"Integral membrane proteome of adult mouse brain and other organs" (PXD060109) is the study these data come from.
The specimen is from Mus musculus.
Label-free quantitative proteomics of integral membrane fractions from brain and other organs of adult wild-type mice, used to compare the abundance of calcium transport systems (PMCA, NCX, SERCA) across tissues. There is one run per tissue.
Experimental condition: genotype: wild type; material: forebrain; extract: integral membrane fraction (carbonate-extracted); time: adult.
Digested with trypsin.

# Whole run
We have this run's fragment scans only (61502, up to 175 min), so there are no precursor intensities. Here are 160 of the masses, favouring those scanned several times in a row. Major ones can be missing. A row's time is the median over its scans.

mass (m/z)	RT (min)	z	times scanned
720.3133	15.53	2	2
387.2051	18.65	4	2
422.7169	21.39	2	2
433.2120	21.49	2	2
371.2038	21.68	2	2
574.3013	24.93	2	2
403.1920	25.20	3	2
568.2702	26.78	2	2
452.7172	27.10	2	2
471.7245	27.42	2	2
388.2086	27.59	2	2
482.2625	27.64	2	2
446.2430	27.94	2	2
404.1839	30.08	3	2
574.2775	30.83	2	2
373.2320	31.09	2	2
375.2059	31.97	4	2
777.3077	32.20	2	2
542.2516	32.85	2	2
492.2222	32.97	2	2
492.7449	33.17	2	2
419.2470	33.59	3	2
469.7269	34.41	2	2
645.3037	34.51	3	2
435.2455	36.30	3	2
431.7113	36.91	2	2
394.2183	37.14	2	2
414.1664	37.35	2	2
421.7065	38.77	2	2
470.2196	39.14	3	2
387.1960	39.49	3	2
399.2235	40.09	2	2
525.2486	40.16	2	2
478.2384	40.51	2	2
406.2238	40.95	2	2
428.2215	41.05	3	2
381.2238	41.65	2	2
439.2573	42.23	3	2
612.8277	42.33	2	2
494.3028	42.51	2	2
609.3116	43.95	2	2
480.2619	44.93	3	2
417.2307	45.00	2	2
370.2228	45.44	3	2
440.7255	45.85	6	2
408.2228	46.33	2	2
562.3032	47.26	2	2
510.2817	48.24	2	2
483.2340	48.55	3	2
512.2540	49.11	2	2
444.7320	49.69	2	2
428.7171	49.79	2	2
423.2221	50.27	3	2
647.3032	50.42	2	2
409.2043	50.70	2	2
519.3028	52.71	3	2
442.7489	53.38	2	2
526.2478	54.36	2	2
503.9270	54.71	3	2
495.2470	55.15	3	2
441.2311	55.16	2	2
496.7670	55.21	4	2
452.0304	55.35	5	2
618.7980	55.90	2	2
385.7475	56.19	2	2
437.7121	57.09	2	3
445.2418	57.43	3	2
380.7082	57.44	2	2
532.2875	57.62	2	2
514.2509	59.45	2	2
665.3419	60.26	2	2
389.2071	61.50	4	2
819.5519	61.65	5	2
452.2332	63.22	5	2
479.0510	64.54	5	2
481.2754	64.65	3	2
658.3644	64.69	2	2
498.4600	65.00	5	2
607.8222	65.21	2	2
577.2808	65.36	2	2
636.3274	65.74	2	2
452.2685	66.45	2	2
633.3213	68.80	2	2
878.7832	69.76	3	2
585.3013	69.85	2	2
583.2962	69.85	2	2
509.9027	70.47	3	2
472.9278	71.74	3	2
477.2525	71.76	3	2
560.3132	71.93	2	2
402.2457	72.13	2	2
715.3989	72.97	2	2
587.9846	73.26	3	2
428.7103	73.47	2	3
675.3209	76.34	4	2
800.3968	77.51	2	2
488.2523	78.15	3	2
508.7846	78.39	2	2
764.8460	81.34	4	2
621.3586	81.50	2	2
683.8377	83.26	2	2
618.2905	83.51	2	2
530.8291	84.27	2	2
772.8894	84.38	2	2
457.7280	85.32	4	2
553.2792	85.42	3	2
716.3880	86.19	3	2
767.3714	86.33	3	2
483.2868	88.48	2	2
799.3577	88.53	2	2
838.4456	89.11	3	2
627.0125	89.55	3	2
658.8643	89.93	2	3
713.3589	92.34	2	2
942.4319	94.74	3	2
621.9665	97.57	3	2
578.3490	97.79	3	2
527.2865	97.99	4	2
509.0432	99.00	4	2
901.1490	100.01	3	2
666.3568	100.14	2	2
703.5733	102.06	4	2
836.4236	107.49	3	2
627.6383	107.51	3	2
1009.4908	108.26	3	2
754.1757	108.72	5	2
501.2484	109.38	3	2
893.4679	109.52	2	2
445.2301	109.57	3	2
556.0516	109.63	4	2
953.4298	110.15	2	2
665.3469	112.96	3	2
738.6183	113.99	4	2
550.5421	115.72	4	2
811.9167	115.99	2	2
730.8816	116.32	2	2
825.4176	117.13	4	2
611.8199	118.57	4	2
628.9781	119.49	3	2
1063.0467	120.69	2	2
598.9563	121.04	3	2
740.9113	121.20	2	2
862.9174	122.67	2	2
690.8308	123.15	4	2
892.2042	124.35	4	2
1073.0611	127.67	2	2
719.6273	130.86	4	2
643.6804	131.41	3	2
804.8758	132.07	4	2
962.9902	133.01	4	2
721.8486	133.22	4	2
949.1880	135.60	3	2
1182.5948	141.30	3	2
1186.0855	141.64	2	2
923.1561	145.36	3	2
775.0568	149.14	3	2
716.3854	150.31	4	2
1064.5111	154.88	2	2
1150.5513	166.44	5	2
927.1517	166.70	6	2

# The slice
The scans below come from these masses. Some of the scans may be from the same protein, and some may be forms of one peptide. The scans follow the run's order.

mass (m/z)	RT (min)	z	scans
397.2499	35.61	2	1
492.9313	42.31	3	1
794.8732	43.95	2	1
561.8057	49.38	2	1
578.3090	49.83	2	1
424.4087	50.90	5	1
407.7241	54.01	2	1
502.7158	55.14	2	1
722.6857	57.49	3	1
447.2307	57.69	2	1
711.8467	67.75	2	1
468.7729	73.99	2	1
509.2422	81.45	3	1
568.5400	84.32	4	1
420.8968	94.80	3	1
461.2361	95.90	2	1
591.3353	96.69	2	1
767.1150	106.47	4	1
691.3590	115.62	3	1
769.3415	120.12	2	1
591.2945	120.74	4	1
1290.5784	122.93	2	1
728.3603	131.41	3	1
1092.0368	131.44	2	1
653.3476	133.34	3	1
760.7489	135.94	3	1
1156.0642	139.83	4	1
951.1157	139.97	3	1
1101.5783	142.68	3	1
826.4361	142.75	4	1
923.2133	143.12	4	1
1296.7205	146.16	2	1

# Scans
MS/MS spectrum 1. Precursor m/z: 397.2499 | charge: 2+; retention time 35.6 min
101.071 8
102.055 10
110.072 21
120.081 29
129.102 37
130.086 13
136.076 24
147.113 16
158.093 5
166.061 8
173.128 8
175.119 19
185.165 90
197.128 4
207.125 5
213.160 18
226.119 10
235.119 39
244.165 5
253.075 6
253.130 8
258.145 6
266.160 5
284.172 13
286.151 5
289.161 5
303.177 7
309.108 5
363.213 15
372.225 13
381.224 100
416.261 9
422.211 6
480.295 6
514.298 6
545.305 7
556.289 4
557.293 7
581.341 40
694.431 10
Shortlist:
  VITVPHK [99%]
Protein: a variant or close relative of Metaxin-1 (Mtx1, P47802)
Explained peaks: 110.072 = H immonium; 129.102 = y1-H2O; 130.086 = y1-NH3; 147.113 = y1; 185.165 = a2; 197.128 = int(VP); 207.125 = int(PH-CO); 213.160 = b2; 235.119 = int(PH); 266.160 = y2-H2O; 284.172 = y2; 363.213 = y3-H2O; 381.224 = y3; 480.295 = y4; 581.341 = y5; 694.431 = y6

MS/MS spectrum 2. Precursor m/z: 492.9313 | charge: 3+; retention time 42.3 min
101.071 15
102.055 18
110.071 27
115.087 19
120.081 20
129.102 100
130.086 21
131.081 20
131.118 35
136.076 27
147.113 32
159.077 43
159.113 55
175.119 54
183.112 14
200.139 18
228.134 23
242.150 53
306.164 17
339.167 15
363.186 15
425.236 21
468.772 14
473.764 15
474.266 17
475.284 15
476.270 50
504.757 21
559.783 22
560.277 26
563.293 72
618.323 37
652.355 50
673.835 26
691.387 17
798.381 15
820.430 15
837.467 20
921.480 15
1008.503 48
Shortlist:
  LQVQSTEKPQYR [99%]
Protein: Mitochondrial basic amino acids transporter (Slc25a29, Q8BL03)
Explained peaks: 101.071 = Q immonium; 102.055 = E immonium; 136.076 = Y immonium; 175.119 = y1; 242.150 = b2; 504.757 = y8^2+; 559.783 = y9-H2O^2+; 560.277 = y9-NH3^2+; 563.293 = y4; 618.323 = y10^2+; 673.835 = y11-NH3^2+; 691.387 = y5; 820.430 = y6; 921.480 = y7; 1008.503 = y8

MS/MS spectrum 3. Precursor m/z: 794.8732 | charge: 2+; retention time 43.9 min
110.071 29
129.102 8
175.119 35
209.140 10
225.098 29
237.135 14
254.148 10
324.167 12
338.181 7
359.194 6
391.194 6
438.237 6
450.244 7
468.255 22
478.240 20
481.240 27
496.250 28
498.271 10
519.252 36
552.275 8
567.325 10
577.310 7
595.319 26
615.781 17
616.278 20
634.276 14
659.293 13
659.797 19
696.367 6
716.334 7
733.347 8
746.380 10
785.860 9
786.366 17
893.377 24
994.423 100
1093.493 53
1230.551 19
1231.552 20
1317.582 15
Shortlist:
  ASISHVTC(cam)VDQSER [99%]
Protein: Phospholipid transfer protein C2CD2L (C2cd2l, Q80X80)
Explained peaks: 110.071 = H immonium; 175.119 = y1; 209.140 = int(HV-CO); 225.098 = int(SH); 237.135 = int(HV); 254.148 = b3-H2O; 324.167 = int(SHV); 338.181 = int(ISH); 359.194 = b4; 391.194 = y3; 468.255 = a5; 478.240 = b9^2+; 496.250 = b5; 519.252 = y4; 567.325 = a6; 577.310 = b6-H2O; 595.319 = b6; 615.781 = y10^2+; 616.278 = y10^2+ M+1; 634.276 = y5; 659.293 = y11^2+; 659.797 = y11^2+ M+1; 696.367 = b7; 733.347 = y6; 785.860 = precursor-H2O^2+; 786.366 = precursor-NH3^2+; 893.377 = y7; 994.423 = y8; 1093.493 = y9; 1230.551 = y10; 1231.552 = y10 M+1; 1317.582 = y11

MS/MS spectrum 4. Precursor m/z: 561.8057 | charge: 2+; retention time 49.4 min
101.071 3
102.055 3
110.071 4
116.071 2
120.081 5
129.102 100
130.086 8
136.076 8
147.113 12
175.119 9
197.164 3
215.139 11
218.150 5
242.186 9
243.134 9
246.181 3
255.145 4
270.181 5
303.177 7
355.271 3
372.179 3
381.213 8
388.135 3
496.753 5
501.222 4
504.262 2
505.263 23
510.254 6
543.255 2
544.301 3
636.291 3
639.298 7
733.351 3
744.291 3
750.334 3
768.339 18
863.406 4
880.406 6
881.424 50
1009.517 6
Shortlist:
  IKIEEEYAK [99%]
Protein: Growth arrest-specific protein 7 (Gas7, Q60780)
Explained peaks: 102.055 = E immonium; 129.102 = y1-H2O; 130.086 = y1-NH3; 136.076 = Y immonium; 147.113 = y1; 215.139 = int(IE-CO); 218.150 = y2; 242.186 = b2; 243.134 = int(IE); 355.271 = b3; 372.179 = int(IEE); 381.213 = y3; 388.135 = int(EEE); 496.753 = y8-NH3^2+; 501.222 = int(IEEE); 505.263 = y8^2+; 510.254 = y4; 639.298 = y5; 750.334 = y6-H2O; 768.339 = y6; 863.406 = y7-H2O; 881.424 = y7; 1009.517 = y8

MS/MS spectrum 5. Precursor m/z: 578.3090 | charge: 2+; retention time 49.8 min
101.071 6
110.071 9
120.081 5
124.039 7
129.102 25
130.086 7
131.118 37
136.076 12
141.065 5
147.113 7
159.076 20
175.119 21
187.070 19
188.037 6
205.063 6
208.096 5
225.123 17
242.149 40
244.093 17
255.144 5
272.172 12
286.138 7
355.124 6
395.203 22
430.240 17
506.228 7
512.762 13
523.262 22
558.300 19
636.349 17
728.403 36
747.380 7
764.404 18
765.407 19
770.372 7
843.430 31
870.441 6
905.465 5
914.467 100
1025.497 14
Shortlist:
  LQADGLQGTPR [99%]
Protein: Mitochondrial basic amino acids transporter (Slc25a29, Q8BL03)
Explained peaks: 101.071 = Q immonium; 141.065 = int(GT-H2O); 159.076 = int(GT); 175.119 = y1; 225.123 = b2-NH3; 242.149 = b2; 255.144 = y2-NH3; 272.172 = y2; 286.138 = int(DGL); 430.240 = y4; 512.762 = y10-H2O^2+; 558.300 = y5; 728.403 = y7; 843.430 = y8; 914.467 = y9; 1025.497 = y10-NH3
Probable second peptide in the scan: DAGM(ox)QLQGYR/2 at m/z 577.77, with 187.070 = b2; 244.093 = b3; 395.203 = y3; 523.262 = y4; 636.349 = y5; 764.404 = y6

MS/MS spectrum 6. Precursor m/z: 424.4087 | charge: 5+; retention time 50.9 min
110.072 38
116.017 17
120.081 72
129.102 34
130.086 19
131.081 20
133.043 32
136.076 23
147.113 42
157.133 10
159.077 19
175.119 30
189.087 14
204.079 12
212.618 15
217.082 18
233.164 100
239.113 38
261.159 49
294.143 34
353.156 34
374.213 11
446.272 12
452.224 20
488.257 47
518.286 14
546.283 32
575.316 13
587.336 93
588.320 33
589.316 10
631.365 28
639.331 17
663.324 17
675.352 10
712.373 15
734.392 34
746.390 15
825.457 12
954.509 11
Shortlist:
  THNVC(cam)ASASVHEIHESALR [99%]
Protein: Centriole, cilia and spindle-associated protein (Ccsap, Q8QZT2)
Explained peaks: 110.072 = H immonium; 133.043 = C(cam) immonium; 175.119 = y1; 239.113 = b2; 353.156 = b3; 446.272 = y4; 452.224 = b4; 546.283 = y9^2+; 575.316 = y5; 639.331 = y11^2+; 712.373 = y6; 825.457 = y7

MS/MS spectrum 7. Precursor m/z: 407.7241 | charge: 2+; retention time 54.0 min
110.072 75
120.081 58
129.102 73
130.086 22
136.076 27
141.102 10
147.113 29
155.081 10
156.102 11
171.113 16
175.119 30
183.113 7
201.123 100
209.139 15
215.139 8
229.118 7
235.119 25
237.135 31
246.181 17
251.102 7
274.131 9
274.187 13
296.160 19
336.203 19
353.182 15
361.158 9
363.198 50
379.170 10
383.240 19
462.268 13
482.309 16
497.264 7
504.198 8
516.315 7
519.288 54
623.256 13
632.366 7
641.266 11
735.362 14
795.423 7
Shortlist:
  (pyro)-QALGVTSR [99%]
Protein: Mitochondrial adenyl nucleotide antiporter SLC25A23 (Slc25a23, Q6GQS1)
Explained peaks: 155.081 = a2; 175.119 = y1; 296.160 = b3; 353.182 = b4; 363.198 = y3; 462.268 = y4; 519.288 = y5; 632.366 = y6

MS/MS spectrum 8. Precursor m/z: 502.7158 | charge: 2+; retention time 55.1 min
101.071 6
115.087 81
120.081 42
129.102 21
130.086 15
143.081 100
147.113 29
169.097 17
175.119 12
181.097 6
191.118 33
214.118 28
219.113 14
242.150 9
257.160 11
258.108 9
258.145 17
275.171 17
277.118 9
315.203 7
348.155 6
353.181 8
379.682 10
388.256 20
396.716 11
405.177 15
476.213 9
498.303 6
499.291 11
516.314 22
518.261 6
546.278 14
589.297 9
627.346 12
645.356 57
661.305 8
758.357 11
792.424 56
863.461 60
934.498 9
Shortlist:
  MDPDWGQR [90%]
Protein: Phospholipid transfer protein C2CD2L (C2cd2l, Q80X80)
Explained peaks: 101.071 = Q immonium; 175.119 = y1; 379.682 = y6^2+; 546.278 = y4; 661.305 = y5; 758.357 = y6
Probable second peptide in the scan: AAAFEQLQK/2 at m/z 503.27, with 143.081 = b2; 147.113 = y1; 214.118 = b3; 275.171 = y2; 388.256 = y3; 516.314 = y4; 645.356 = y5; 792.424 = y6; 863.461 = y7; 934.498 = y8

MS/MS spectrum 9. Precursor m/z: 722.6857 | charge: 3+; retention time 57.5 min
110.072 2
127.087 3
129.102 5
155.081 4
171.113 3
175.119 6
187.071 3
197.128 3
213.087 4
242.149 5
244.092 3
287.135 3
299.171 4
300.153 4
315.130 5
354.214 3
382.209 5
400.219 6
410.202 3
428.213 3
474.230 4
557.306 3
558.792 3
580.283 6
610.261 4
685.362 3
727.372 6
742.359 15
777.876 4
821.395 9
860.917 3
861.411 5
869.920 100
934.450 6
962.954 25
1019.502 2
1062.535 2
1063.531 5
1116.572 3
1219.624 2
Shortlist:
  GALGEPSAPSAREEEQPVGER [99%]
Protein: Centriole, cilia and spindle-associated protein (Ccsap, Q8QZT2)
Explained peaks: 171.113 = int(LG); 175.119 = y1; 187.071 = int(GE); 197.128 = int(PV); 242.149 = b3; 287.135 = y2-NH3; 299.171 = b4; 300.153 = int(LGE); 382.209 = int(QPVG); 400.219 = a5; 410.202 = b5-H2O; 428.213 = b5; 557.306 = y5; 685.362 = y6; 742.359 = y13^2+; 777.876 = y14^2+; 821.395 = y15^2+; 860.917 = y16-H2O^2+; 861.411 = y16-NH3^2+; 869.920 = y16^2+; 934.450 = y17^2+; 962.954 = y18^2+; 1019.502 = y19^2+

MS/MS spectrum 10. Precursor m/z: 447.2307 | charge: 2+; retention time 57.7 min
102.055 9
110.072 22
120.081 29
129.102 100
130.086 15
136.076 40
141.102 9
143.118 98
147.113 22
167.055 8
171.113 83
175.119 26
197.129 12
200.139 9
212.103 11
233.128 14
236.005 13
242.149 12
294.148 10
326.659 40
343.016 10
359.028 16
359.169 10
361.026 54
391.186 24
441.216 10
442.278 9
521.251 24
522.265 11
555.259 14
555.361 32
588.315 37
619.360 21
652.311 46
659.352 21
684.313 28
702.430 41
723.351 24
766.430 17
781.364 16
Shortlist:
  GLAPNFM(ox)K [50%]
  GIAPNFM(ox)K [50%]
Mass alone cannot separate the I and L versions.
Protein: Mitochondrial adenyl nucleotide antiporter SLC25A23 (Slc25a23, Q6GQS1) (or a close relative)
Explained peaks, taking the likeliest candidate: 120.081 = F immonium; 129.102 = y1-H2O; 130.086 = y1-NH3; 143.118 = a2; 147.113 = y1; 171.113 = b2; 242.149 = b3; 294.148 = y2; 326.659 = y5^2+; 359.169 = int(PNF); 441.216 = y3; 555.259 = y4; 588.315 = y5-CH4SO; 652.311 = y5; 659.352 = y6-CH4SO; 723.351 = y6

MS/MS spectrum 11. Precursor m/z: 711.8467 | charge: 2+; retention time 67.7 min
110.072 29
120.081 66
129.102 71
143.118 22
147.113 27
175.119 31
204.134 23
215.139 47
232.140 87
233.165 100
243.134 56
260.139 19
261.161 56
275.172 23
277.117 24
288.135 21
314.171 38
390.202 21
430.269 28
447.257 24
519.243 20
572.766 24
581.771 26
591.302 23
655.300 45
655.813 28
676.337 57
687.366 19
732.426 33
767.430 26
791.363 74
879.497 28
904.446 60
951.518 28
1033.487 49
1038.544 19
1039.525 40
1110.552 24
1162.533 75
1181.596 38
Shortlist:
  LFEELDSNKDGR [99%]
Protein: Mitochondrial adenyl nucleotide antiporter SLC25A23 (Slc25a23, Q6GQS1)
Explained peaks: 120.081 = F immonium; 175.119 = y1; 232.140 = y2; 233.165 = a2; 261.161 = b2; 277.117 = int(FE); 390.202 = b3; 519.243 = b4; 572.766 = y10-H2O^2+; 581.771 = y10^2+; 655.300 = y11^2+; 676.337 = y6; 791.363 = y7; 904.446 = y8; 1033.487 = y9; 1162.533 = y10
Probable second peptide in the scan: IEAAC(cam)FATIKDGK/2 at m/z 712.37, with 147.113 = y1; 204.134 = y2; 243.134 = b2; 314.171 = b3; 447.257 = y4; 732.426 = y7; 879.497 = y8; 1039.525 = y9; 1181.596 = y11

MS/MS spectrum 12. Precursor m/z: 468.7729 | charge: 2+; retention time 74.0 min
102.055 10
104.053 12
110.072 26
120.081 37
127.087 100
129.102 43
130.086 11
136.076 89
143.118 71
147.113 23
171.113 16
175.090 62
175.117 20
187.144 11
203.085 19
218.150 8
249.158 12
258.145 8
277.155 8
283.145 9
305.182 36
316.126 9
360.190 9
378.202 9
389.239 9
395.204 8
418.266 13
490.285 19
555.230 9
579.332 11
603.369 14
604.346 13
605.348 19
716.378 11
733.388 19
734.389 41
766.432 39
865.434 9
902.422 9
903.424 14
Shortlist:
  AVYLTLEK [99%]
Protein: Alpha-tocopherol transfer protein-like (Ttpal, Q9D3D0)
Explained peaks: 102.055 = E immonium; 129.102 = y1-H2O; 130.086 = y1-NH3; 136.076 = Y immonium; 143.118 = a2; 147.113 = y1; 171.113 = b2; 258.145 = y2-H2O; 360.190 = int(YLT-H2O); 378.202 = int(YLT); 389.239 = y3; 490.285 = y4; 603.369 = y5; 766.432 = y6

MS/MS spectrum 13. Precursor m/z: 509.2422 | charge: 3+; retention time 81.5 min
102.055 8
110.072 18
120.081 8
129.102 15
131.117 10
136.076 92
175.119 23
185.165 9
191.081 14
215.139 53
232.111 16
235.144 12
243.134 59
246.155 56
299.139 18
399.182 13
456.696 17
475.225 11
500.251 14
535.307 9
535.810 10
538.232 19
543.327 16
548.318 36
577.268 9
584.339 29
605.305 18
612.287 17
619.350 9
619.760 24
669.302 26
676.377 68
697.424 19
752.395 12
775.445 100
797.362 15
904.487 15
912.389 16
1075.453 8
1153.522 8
Shortlist: no confident match
Some peaks fit a peptide that may have been co-isolated: DKLVGAIVYYDGQHNDAR/4 at m/z 509.26, with 175.119 = y1; 246.155 = y2; 475.225 = y4; 584.339 = b6; 612.287 = y5; 697.424 = b7; 797.362 = y7; 912.389 = y8; 1075.453 = y9

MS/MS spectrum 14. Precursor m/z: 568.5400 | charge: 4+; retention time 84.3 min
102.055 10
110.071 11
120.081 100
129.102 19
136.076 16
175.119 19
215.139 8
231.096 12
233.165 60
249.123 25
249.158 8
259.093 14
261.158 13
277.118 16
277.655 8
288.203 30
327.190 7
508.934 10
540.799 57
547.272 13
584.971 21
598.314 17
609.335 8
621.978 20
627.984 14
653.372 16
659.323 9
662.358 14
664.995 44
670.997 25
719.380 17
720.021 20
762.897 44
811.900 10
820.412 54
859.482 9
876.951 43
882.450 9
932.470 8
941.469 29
Shortlist:
  LFEELDSNKDGRVDVHELR [99%]
Protein: Mitochondrial adenyl nucleotide antiporter SLC25A23 (Slc25a23, Q6GQS1)
Explained peaks: 102.055 = E immonium; 110.071 = H immonium; 120.081 = F immonium; 175.119 = y1; 231.096 = int(EE-CO); 233.165 = a2; 249.123 = int(FE-CO); 259.093 = int(EE); 261.158 = b2; 277.118 = int(FE); 277.655 = y4^2+; 288.203 = y2; 327.190 = y5^2+; 508.934 = y13^3+; 540.799 = y9^2+; 547.272 = y14^3+; 584.971 = y15^3+; 598.314 = y10^2+; 627.984 = y16^3+; 653.372 = y5; 662.358 = y11^2+; 670.997 = y17^3+; 719.380 = y12^2+; 720.021 = y18^3+; 762.897 = y13^2+; 811.900 = y14-NH3^2+; 820.412 = y14^2+; 876.951 = y15^2+; 932.470 = y16-H2O^2+; 941.469 = y16^2+

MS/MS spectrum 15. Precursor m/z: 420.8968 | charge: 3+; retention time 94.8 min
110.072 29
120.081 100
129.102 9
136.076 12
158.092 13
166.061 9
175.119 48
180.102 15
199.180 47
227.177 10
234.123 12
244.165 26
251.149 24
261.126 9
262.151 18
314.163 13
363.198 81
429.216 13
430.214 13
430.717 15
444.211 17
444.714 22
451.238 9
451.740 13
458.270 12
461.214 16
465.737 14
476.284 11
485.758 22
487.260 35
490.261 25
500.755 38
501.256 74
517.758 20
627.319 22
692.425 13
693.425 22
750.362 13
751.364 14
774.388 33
Shortlist:
  LLLM(ox)FHSLDR [99%]
Protein: Mitochondrial adenyl nucleotide antiporter SLC25A23 (Slc25a23, Q6GQS1)
Explained peaks: 110.072 = H immonium; 120.081 = F immonium; 158.092 = y1-NH3; 175.119 = y1; 199.180 = a2; 227.177 = b2; 314.163 = y5^2+; 429.216 = y7-CH4SO^2+; 461.214 = y7^2+; 485.758 = y8-CH4SO^2+; 490.261 = y4; 517.758 = y8^2+; 627.319 = y5; 774.388 = y6

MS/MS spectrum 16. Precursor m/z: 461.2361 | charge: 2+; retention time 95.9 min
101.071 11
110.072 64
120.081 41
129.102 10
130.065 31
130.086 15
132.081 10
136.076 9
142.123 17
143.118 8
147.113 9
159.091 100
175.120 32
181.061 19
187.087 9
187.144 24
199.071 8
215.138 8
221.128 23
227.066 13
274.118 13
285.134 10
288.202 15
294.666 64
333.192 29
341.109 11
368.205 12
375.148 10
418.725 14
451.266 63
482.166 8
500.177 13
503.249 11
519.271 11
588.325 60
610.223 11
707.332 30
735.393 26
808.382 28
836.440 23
Shortlist:
  LTGMWWK [99%]
Protein: Mitochondrial adenyl nucleotide antiporter SLC25A23 (Slc25a23, Q6GQS1)
Explained peaks: 129.102 = y1-H2O; 130.086 = y1-NH3; 147.113 = y1; 159.091 = W immonium; 187.144 = a2; 215.138 = b2; 333.192 = y2; 375.148 = int(GMW); 519.271 = y3; 707.332 = y5; 808.382 = y6
Probable second peptide in the scan: QDDWTFHYLR/3 at m/z 460.88, with 175.120 = y1; 288.202 = y2; 451.266 = y3; 588.325 = y4; 735.393 = y5; 836.440 = y6

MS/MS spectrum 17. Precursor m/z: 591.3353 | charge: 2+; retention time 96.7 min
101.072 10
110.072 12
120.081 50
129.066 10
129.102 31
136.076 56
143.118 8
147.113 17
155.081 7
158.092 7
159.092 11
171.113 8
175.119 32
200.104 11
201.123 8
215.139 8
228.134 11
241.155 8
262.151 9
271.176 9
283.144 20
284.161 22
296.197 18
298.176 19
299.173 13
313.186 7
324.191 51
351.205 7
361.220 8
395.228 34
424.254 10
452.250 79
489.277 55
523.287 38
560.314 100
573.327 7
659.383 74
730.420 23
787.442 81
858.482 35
Shortlist:
  (pyro)-QLVAGAVAGAVSR [99%]
Protein: Mitochondrial adenyl nucleotide antiporter SLC25A23 (Slc25a23, Q6GQS1)
Explained peaks: 101.072 = Q immonium; 129.066 = int(AG); 143.118 = int(VA-CO); 158.092 = y1-NH3; 171.113 = int(VA); 175.119 = y1; 200.104 = int(AGA); 228.134 = int(VAG); 262.151 = y2; 296.197 = a3; 299.173 = int(VAGA); 324.191 = b3; 361.220 = y3; 395.228 = b4; 424.254 = a5; 452.250 = b5; 489.277 = y5; 523.287 = b6; 560.314 = y6; 659.383 = y7; 730.420 = y8; 787.442 = y9; 858.482 = y10

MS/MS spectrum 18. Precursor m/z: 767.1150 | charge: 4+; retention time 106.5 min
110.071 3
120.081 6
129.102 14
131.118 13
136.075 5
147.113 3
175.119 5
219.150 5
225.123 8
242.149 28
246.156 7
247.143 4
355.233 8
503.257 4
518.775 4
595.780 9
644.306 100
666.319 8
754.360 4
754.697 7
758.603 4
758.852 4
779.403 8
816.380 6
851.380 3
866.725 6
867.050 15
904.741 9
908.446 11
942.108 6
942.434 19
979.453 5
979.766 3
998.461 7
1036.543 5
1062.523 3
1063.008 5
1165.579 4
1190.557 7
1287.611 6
Shortlist:
  LQLLC(triox)GEHKSENEEELEKELYQEAR [80%]
Protein: Metaxin-1 (Mtx1, P47802), if the peptide is right
Explained peaks: 110.071 = H immonium; 136.075 = Y immonium; 175.119 = y1; 225.123 = b2-NH3; 242.149 = b2; 246.156 = y2; 355.233 = b3; 503.257 = y4; 518.775 = y8^2+; 666.319 = y5; 754.360 = y18^3+; 754.697 = y18^3+ M+1; 779.403 = y6; 816.380 = y20^3+; 908.446 = y7; 942.108 = y23^3+; 942.434 = b8; 998.461 = y16^2+; 1036.543 = y8; 1165.579 = y9

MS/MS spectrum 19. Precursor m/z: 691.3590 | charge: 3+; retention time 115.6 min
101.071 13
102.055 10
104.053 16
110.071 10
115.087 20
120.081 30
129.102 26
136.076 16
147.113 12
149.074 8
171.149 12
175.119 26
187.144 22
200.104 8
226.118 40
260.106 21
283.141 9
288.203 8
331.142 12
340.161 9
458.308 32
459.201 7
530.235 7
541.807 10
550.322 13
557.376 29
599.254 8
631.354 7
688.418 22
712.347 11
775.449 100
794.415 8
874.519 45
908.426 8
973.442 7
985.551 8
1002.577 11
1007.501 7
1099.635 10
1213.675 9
Shortlist:
  MQAQASIEGGPQVSMVGLLR [99%]
Protein: Mitochondrial adenyl nucleotide antiporter SLC25A23 (Slc25a23, Q6GQS1)
Explained peaks: 101.071 = Q immonium; 102.055 = E immonium; 104.053 = M immonium; 175.119 = y1; 200.104 = int(QA); 226.118 = int(PQ); 260.106 = b2; 283.141 = int(GPQ); 288.203 = y2; 331.142 = b3; 340.161 = int(GGPQ); 458.308 = y4; 459.201 = b4; 530.235 = b5; 541.807 = y10-NH3^2+; 550.322 = y10^2+; 557.376 = y5; 688.418 = y6; 712.347 = b7-H2O; 775.449 = y7; 874.519 = y8; 973.442 = b10; 985.551 = y9-NH3; 1002.577 = y9; 1099.635 = y10; 1213.675 = y12

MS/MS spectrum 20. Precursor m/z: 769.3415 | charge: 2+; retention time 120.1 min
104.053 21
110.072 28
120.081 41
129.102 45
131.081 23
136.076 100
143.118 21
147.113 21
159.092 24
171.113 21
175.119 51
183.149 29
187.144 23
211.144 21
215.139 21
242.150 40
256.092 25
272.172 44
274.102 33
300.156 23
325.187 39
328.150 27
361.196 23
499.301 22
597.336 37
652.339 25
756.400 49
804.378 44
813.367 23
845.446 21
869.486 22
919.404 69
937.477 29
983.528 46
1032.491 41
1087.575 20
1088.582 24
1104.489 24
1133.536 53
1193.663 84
Shortlist:
  DGTMTIDWQEWR [99%]
Protein: Mitochondrial adenyl nucleotide antiporter SLC25A23 (Slc25a23, Q6GQS1)
Explained peaks: 104.053 = M immonium; 159.092 = W immonium; 175.119 = y1; 256.092 = b3-H2O; 274.102 = b3; 361.196 = y2; 804.378 = y5; 919.404 = y6; 1032.491 = y7; 1133.536 = y8

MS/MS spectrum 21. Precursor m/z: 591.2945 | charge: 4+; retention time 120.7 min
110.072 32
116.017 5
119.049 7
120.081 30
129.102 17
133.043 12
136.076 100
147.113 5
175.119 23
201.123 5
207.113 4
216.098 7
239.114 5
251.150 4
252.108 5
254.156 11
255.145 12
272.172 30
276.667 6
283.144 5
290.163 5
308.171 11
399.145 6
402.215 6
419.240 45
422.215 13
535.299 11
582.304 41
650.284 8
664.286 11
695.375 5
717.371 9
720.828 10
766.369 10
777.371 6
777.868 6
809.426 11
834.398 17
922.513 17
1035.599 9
Shortlist:
  GLHNLC(cam)AYC(cam)THILNLYFPR [99%]
Protein: Metaxin-1 (Mtx1, P47802)
Explained peaks: 110.072 = H immonium; 120.081 = F immonium; 133.043 = C(cam) immonium; 136.076 = Y immonium; 175.119 = y1; 239.114 = int(TH); 251.150 = int(LH); 252.108 = int(HN); 255.145 = y2-NH3; 272.172 = y2; 283.144 = y4-NH3^2+; 290.163 = b3-H2O; 308.171 = b3; 399.145 = int(C(cam)TH); 402.215 = y3-NH3; 419.240 = y3; 422.215 = b4; 535.299 = b5; 582.304 = y4; 664.286 = b11^2+; 717.371 = y11^2+; 720.828 = b12^2+; 766.369 = b7; 777.371 = b13^2+; 777.868 = b13^2+ M+1; 809.426 = y6; 834.398 = b14^2+; 922.513 = y7; 1035.599 = y8

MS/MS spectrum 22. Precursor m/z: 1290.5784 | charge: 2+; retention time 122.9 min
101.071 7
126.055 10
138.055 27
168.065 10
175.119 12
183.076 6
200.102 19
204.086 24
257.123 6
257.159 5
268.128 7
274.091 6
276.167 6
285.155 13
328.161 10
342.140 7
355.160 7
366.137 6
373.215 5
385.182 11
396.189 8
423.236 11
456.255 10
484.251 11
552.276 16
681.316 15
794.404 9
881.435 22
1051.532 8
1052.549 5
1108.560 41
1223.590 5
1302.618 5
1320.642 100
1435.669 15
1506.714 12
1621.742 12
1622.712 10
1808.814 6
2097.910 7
Shortlist:
  AQQGVSSDWDADPDGGLSLEEFTR [99%]
Protein: Mitochondrial adenyl nucleotide antiporter SLC25A23 (Slc25a23, Q6GQS1)
Explained peaks: 101.071 = Q immonium; 175.119 = y1; 183.076 = b2-NH3; 200.102 = b2; 257.123 = int(QQ); 276.167 = y2; 285.155 = int(QGV); 328.161 = b3; 385.182 = b4; 423.236 = y3; 456.255 = a5; 484.251 = b5; 552.276 = y4; 681.316 = y5; 794.404 = y6; 881.435 = y7; 1051.532 = y9; 1108.560 = y10; 1223.590 = y11; 1320.642 = y12; 1435.669 = y13; 1506.714 = y14; 1621.742 = y15

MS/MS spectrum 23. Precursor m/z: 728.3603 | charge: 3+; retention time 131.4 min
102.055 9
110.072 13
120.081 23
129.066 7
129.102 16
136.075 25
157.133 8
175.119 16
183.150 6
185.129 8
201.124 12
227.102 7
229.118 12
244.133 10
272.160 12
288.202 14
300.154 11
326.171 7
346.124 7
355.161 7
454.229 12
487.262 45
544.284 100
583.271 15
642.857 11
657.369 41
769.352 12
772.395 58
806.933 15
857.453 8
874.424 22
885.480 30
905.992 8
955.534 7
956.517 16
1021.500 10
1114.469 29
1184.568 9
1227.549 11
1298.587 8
Shortlist:
  AGPEVEWTEDLALDLGPQSR [99%]
Protein: Phospholipid transfer protein C2CD2L (C2cd2l, Q80X80)
Explained peaks: 102.055 = E immonium; 129.066 = b2; 157.133 = int(LA-CO); 175.119 = y1; 185.129 = int(LA); 201.124 = int(EV-CO); 227.102 = int(PE); 229.118 = int(EV); 244.133 = y4^2+; 300.154 = int(DLA); 326.171 = int(PEV); 346.124 = int(TED); 355.161 = b4; 454.229 = b5; 487.262 = y4; 544.284 = y5; 583.271 = b6; 657.369 = y6; 769.352 = b7; 772.395 = y7; 885.480 = y8; 956.517 = y9; 1114.469 = b10; 1227.549 = b11; 1298.587 = b12

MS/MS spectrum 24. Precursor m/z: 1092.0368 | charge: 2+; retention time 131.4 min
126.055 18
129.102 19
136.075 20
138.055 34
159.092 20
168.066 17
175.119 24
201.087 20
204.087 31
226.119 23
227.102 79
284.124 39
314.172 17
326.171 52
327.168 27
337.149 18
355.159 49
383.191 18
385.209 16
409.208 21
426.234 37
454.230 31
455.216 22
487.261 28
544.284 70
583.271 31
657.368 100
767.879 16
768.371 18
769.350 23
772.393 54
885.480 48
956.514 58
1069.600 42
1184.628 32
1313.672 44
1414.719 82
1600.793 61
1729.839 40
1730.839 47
Same neutral mass as scan 23, at another charge and at about the same time. The peaks in common include that scan's b7, y1, y4, y5, y6, y7, y8 and y9.
Shortlist:
  AGPEVEWTEDLALDLGPQSR [99%]
Protein: Phospholipid transfer protein C2CD2L (C2cd2l, Q80X80)
Explained peaks: 159.092 = W immonium; 175.119 = y1; 226.119 = b3; 227.102 = int(PE); 284.124 = int(GPE); 326.171 = int(PEV); 327.168 = a4; 337.149 = b4-H2O; 355.159 = b4; 383.191 = int(GPEV); 426.234 = a5; 454.230 = b5; 455.216 = int(PEVE); 487.261 = y4; 544.284 = y5; 583.271 = b6; 657.368 = y6; 769.350 = b7; 772.393 = y7; 885.480 = y8; 956.514 = y9; 1069.600 = y10; 1184.628 = y11; 1313.672 = y12; 1414.719 = y13; 1600.793 = y14; 1729.839 = y15; 1730.839 = y15 M+1

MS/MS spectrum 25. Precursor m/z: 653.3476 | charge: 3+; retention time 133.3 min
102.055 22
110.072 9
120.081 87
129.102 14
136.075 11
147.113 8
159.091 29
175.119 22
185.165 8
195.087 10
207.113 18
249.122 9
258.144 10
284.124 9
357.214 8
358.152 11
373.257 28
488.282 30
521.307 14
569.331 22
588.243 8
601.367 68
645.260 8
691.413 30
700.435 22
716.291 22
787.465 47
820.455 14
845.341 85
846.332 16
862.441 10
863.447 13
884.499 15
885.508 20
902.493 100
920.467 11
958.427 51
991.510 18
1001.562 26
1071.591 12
Shortlist:
  KLEYISEGAFEGLFNLK [90%]
Protein: Leucine-rich repeat-containing protein 4 (Lrrc4, Q99PH1)
Explained peaks: 102.055 = E immonium; 120.081 = F immonium; 129.102 = y1-H2O; 136.075 = Y immonium; 147.113 = y1; 357.214 = y3-NH3; 488.282 = int(LFNL); 521.307 = y4; 691.413 = y6; 820.455 = y7; 863.447 = b7; 920.467 = b8; 991.510 = b9

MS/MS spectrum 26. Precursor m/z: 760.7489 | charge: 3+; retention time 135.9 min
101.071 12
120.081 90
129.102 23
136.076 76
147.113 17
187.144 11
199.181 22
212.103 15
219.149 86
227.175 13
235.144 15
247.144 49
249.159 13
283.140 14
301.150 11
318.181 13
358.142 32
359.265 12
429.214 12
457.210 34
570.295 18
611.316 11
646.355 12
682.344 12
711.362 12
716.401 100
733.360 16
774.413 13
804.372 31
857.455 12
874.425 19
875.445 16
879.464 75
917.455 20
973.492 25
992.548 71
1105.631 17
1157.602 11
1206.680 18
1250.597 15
Shortlist:
  FVAGSLAGATAQTIIYPMEVLK [99%]
Protein: Mitochondrial adenyl nucleotide antiporter SLC25A23 (Slc25a23, Q6GQS1)
Explained peaks: 101.071 = Q immonium; 120.081 = F immonium; 129.102 = y1-H2O; 136.076 = Y immonium; 147.113 = y1; 199.181 = int(II-CO); 219.149 = a2; 227.175 = int(II); 247.144 = b2; 283.140 = int(TAQ-H2O); 301.150 = int(TAQ); 318.181 = b3; 358.142 = int(PME); 359.265 = y3; 457.210 = int(PMEV); 570.295 = int(PMEVL); 646.355 = b7; 716.401 = y6; 774.413 = b9; 857.455 = b10-H2O; 879.464 = y7; 992.548 = y8; 1105.631 = y9; 1157.602 = b13-H2O; 1206.680 = y10

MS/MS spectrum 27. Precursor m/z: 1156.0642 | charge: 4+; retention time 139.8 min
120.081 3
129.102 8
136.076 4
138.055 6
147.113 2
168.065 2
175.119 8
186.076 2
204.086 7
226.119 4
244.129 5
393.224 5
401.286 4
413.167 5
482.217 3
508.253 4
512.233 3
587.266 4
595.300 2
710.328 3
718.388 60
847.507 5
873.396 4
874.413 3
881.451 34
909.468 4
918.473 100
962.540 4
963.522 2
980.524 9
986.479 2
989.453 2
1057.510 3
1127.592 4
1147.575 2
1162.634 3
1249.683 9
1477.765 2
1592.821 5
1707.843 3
Shortlist: none found

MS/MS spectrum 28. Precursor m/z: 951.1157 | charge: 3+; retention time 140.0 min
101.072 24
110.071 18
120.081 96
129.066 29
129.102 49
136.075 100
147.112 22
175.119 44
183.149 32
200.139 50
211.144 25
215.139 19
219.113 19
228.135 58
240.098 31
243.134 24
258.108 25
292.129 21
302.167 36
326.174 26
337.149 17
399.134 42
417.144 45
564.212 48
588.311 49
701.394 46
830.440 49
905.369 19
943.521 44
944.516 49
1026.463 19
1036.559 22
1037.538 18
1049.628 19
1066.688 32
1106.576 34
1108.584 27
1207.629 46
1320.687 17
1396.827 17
Shortlist: unknown

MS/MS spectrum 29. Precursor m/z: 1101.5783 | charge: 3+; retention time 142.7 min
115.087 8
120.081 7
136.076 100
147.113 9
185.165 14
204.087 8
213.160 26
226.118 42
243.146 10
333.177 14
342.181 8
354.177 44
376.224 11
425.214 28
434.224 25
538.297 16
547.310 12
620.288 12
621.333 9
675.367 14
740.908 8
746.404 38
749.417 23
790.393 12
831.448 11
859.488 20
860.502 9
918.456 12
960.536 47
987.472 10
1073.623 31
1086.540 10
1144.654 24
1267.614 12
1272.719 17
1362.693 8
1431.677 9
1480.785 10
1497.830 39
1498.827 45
Shortlist:
  LVYPPFFMGLGASVYYPQQAITIAQITGEK [90%]
Protein: MICOS complex subunit Mic26 (Apoo, Q9DCZ4)
Explained peaks: 120.081 = F immonium; 136.076 = Y immonium; 147.113 = y1; 185.165 = a2; 213.160 = b2; 226.118 = int(PQ); 333.177 = y3; 342.181 = int(PPF); 354.177 = int(PQQ); 376.224 = b3; 425.214 = int(PQQA); 434.224 = y4; 538.297 = int(PQQAI); 547.310 = y5; 620.288 = int(PPFFM); 675.367 = y6; 740.908 = y14-NH3^2+; 746.404 = y7; 749.417 = y14^2+; 859.488 = y8; 960.536 = y9; 1073.623 = y10; 1144.654 = y11; 1272.719 = y12; 1362.693 = b13-H2O; 1497.830 = y14; 1498.827 = y14 M+1

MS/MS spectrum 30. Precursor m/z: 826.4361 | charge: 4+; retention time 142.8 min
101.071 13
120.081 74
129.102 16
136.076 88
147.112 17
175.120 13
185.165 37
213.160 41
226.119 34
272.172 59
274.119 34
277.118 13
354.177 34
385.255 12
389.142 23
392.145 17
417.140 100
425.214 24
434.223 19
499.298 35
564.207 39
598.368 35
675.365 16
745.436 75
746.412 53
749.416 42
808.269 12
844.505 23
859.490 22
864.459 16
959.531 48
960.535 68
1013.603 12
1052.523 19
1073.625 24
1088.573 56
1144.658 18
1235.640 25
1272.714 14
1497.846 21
Same neutral mass as scan 29, in a different charge state and at about the same time. Recurring here: that scan's y7, y8, y9, y10, y11, y12, y14 and y14^2+.
Shortlist:
  LVYPPFFMGLGASVYYPQQAITIAQITGEK [90%]
Protein: MICOS complex subunit Mic26 (Apoo, Q9DCZ4)
Explained peaks: 101.071 = Q immonium; 120.081 = F immonium; 129.102 = y1-H2O; 136.076 = Y immonium; 147.112 = y1; 185.165 = a2; 213.160 = b2; 226.119 = int(PQ); 354.177 = int(PQQ); 425.214 = int(PQQA); 434.223 = y4; 675.365 = y6; 746.412 = y7; 749.416 = y14^2+; 859.490 = y8; 864.459 = b7; 960.535 = y9; 1052.523 = b9; 1073.625 = y10; 1144.658 = y11; 1272.714 = y12; 1497.846 = y14

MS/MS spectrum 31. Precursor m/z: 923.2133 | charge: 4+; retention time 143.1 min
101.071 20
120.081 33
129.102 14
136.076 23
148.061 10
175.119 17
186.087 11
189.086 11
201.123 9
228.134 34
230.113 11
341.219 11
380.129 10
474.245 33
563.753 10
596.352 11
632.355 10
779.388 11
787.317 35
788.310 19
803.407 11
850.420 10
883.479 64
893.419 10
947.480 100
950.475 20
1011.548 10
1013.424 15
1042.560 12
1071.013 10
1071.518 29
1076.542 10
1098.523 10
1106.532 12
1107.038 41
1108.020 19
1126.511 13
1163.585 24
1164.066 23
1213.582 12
Shortlist:
  ERDEEQPELSTVEELIKDAIVSTQPAM(ox)MVNLR picked at isotope +3 [80%]
  ERDEEQPELSTVEELIKDAIVSTQPAMM(ox)VNLR picked at isotope +3 [10%]
Localization is not certain.
Protein: Phospholipid transfer protein C2CD2L (C2cd2l, Q80X80)
Explained peaks, taking the likeliest candidate: 101.071 = Q immonium; 175.119 = y1; 474.245 = y8^2+; 563.753 = b9^2+; 632.355 = y5; 779.388 = y6; 787.317 = b6; 850.420 = y7; 883.479 = y8-CH4SO; 947.480 = y8; 1013.424 = b8; 1071.013 = b18^2+; 1071.518 = b18^2+ M+1; 1106.532 = b19^2+; 1107.038 = b19^2+ M+1; 1126.511 = b9

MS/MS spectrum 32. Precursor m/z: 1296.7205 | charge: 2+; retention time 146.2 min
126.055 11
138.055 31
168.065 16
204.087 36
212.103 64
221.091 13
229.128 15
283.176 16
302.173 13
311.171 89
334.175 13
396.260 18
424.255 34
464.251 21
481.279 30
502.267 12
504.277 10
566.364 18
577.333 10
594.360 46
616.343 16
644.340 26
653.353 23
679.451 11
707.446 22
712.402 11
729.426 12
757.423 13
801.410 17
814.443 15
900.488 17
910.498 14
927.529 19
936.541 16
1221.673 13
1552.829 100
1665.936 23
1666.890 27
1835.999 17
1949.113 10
Shortlist:
  GYLPNVLGIIPYAGIDLAVYETLK [90%]
Protein: Mitochondrial adenyl nucleotide antiporter SLC25A23 (Slc25a23, Q6GQS1)
Explained peaks: 221.091 = b2; 311.171 = int(PNV); 334.175 = b3; 424.255 = int(LPNV); 481.279 = int(PNVLG); 502.267 = int(PYAGI); 594.360 = int(PNVLGI); 616.343 = a6; 644.340 = b6; 653.353 = y5; 729.426 = a7; 757.423 = b7; 814.443 = b8; 910.498 = b9-NH3; 927.529 = b9; 936.541 = y8; 1221.673 = y11; 1552.829 = y14; 1665.936 = y15; 1835.999 = y17; 1949.113 = y18

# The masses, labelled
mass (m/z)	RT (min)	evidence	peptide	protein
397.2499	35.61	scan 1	VITVPHK	a variant or close relative of Mtx1
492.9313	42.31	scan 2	LQVQSTEKPQYR	Slc25a29
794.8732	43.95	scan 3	ASISHVTC(cam)VDQSER	C2cd2l
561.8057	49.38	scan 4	IKIEEEYAK	Gas7
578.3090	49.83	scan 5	LQADGLQGTPR	Slc25a29
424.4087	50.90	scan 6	THNVC(cam)ASASVHEIHESALR	Ccsap
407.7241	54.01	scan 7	(pyro)-QALGVTSR	Slc25a23
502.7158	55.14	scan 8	MDPDWGQR	C2cd2l
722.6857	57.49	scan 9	GALGEPSAPSAREEEQPVGER	Ccsap
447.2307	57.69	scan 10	GLAPNFM(ox)K (I or L uncertain)	Slc25a23 (or a close relative)
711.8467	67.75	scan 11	LFEELDSNKDGR	Slc25a23
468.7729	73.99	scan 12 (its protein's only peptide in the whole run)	AVYLTLEK	Ttpal (rests on one peptide)
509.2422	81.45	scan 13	unknown	-
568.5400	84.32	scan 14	LFEELDSNKDGRVDVHELR	Slc25a23
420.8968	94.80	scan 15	LLLM(ox)FHSLDR	Slc25a23
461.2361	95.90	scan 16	LTGMWWK	Slc25a23
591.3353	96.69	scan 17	(pyro)-QLVAGAVAGAVSR	Slc25a23
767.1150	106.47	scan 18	LQLLC(triox)GEHKSENEEELEKELYQEAR (uncertain)	Mtx1, if the peptide is right
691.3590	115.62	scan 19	MQAQASIEGGPQVSMVGLLR	Slc25a23
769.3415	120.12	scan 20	DGTMTIDWQEWR	Slc25a23
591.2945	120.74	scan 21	GLHNLC(cam)AYC(cam)THILNLYFPR	Mtx1
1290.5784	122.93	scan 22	AQQGVSSDWDADPDGGLSLEEFTR	Slc25a23
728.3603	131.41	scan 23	AGPEVEWTEDLALDLGPQSR	C2cd2l
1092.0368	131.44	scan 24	AGPEVEWTEDLALDLGPQSR	C2cd2l
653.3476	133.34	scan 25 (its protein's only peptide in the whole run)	KLEYISEGAFEGLFNLK	Lrrc4 (rests on one peptide)
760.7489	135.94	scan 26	FVAGSLAGATAQTIIYPMEVLK	Slc25a23
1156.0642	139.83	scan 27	unknown	-
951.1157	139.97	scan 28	unknown	-
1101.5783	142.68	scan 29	LVYPPFFMGLGASVYYPQQAITIAQITGEK	Apoo
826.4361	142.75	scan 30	LVYPPFFMGLGASVYYPQQAITIAQITGEK	Apoo
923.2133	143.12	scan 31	ERDEEQPELSTVEELIKDAIVSTQPAM(ox)MVNLR picked at isotope +3 (site uncertain)	C2cd2l
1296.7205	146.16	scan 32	GYLPNVLGIIPYAGIDLAVYETLK	Slc25a23

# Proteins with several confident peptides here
- Scans 1 and 21: 2 peptides of Metaxin-1 (Mtx1, P47802) or of its close relatives. Scan 18 may belong here too.
- Scans 2 and 5: 2 peptides of Mitochondrial basic amino acids transporter (Slc25a29, Q8BL03). These scans cover residues 29-40 and 217-227 of its 306 residues.
- Scans 3, 8, 23, 24 and 31: 4 peptides of Phospholipid transfer protein C2CD2L (C2cd2l, Q80X80). These scans cover residues 1-8, 135-148, 227-258 and 328-347 of its 706 residues.
- Scans 6 and 9: 2 peptides of Centriole, cilia and spindle-associated protein (Ccsap, Q8QZT2). These scans cover residues 70-90 and 183-201 of its 252 residues.
- Scans 7, 10, 11, 14, 15, 16, 17, 19, 20, 22, 26 and 32: 12 peptides of Mitochondrial adenyl nucleotide antiporter SLC25A23 (Slc25a23, Q6GQS1). These scans cover residues 17-35, 49-72, 81-90, 127-138, 180-199, 282-303, 336-359, 403-422, 436-443 and 460-467 of its 467 residues. 1 of the peptides could also come from a close relative.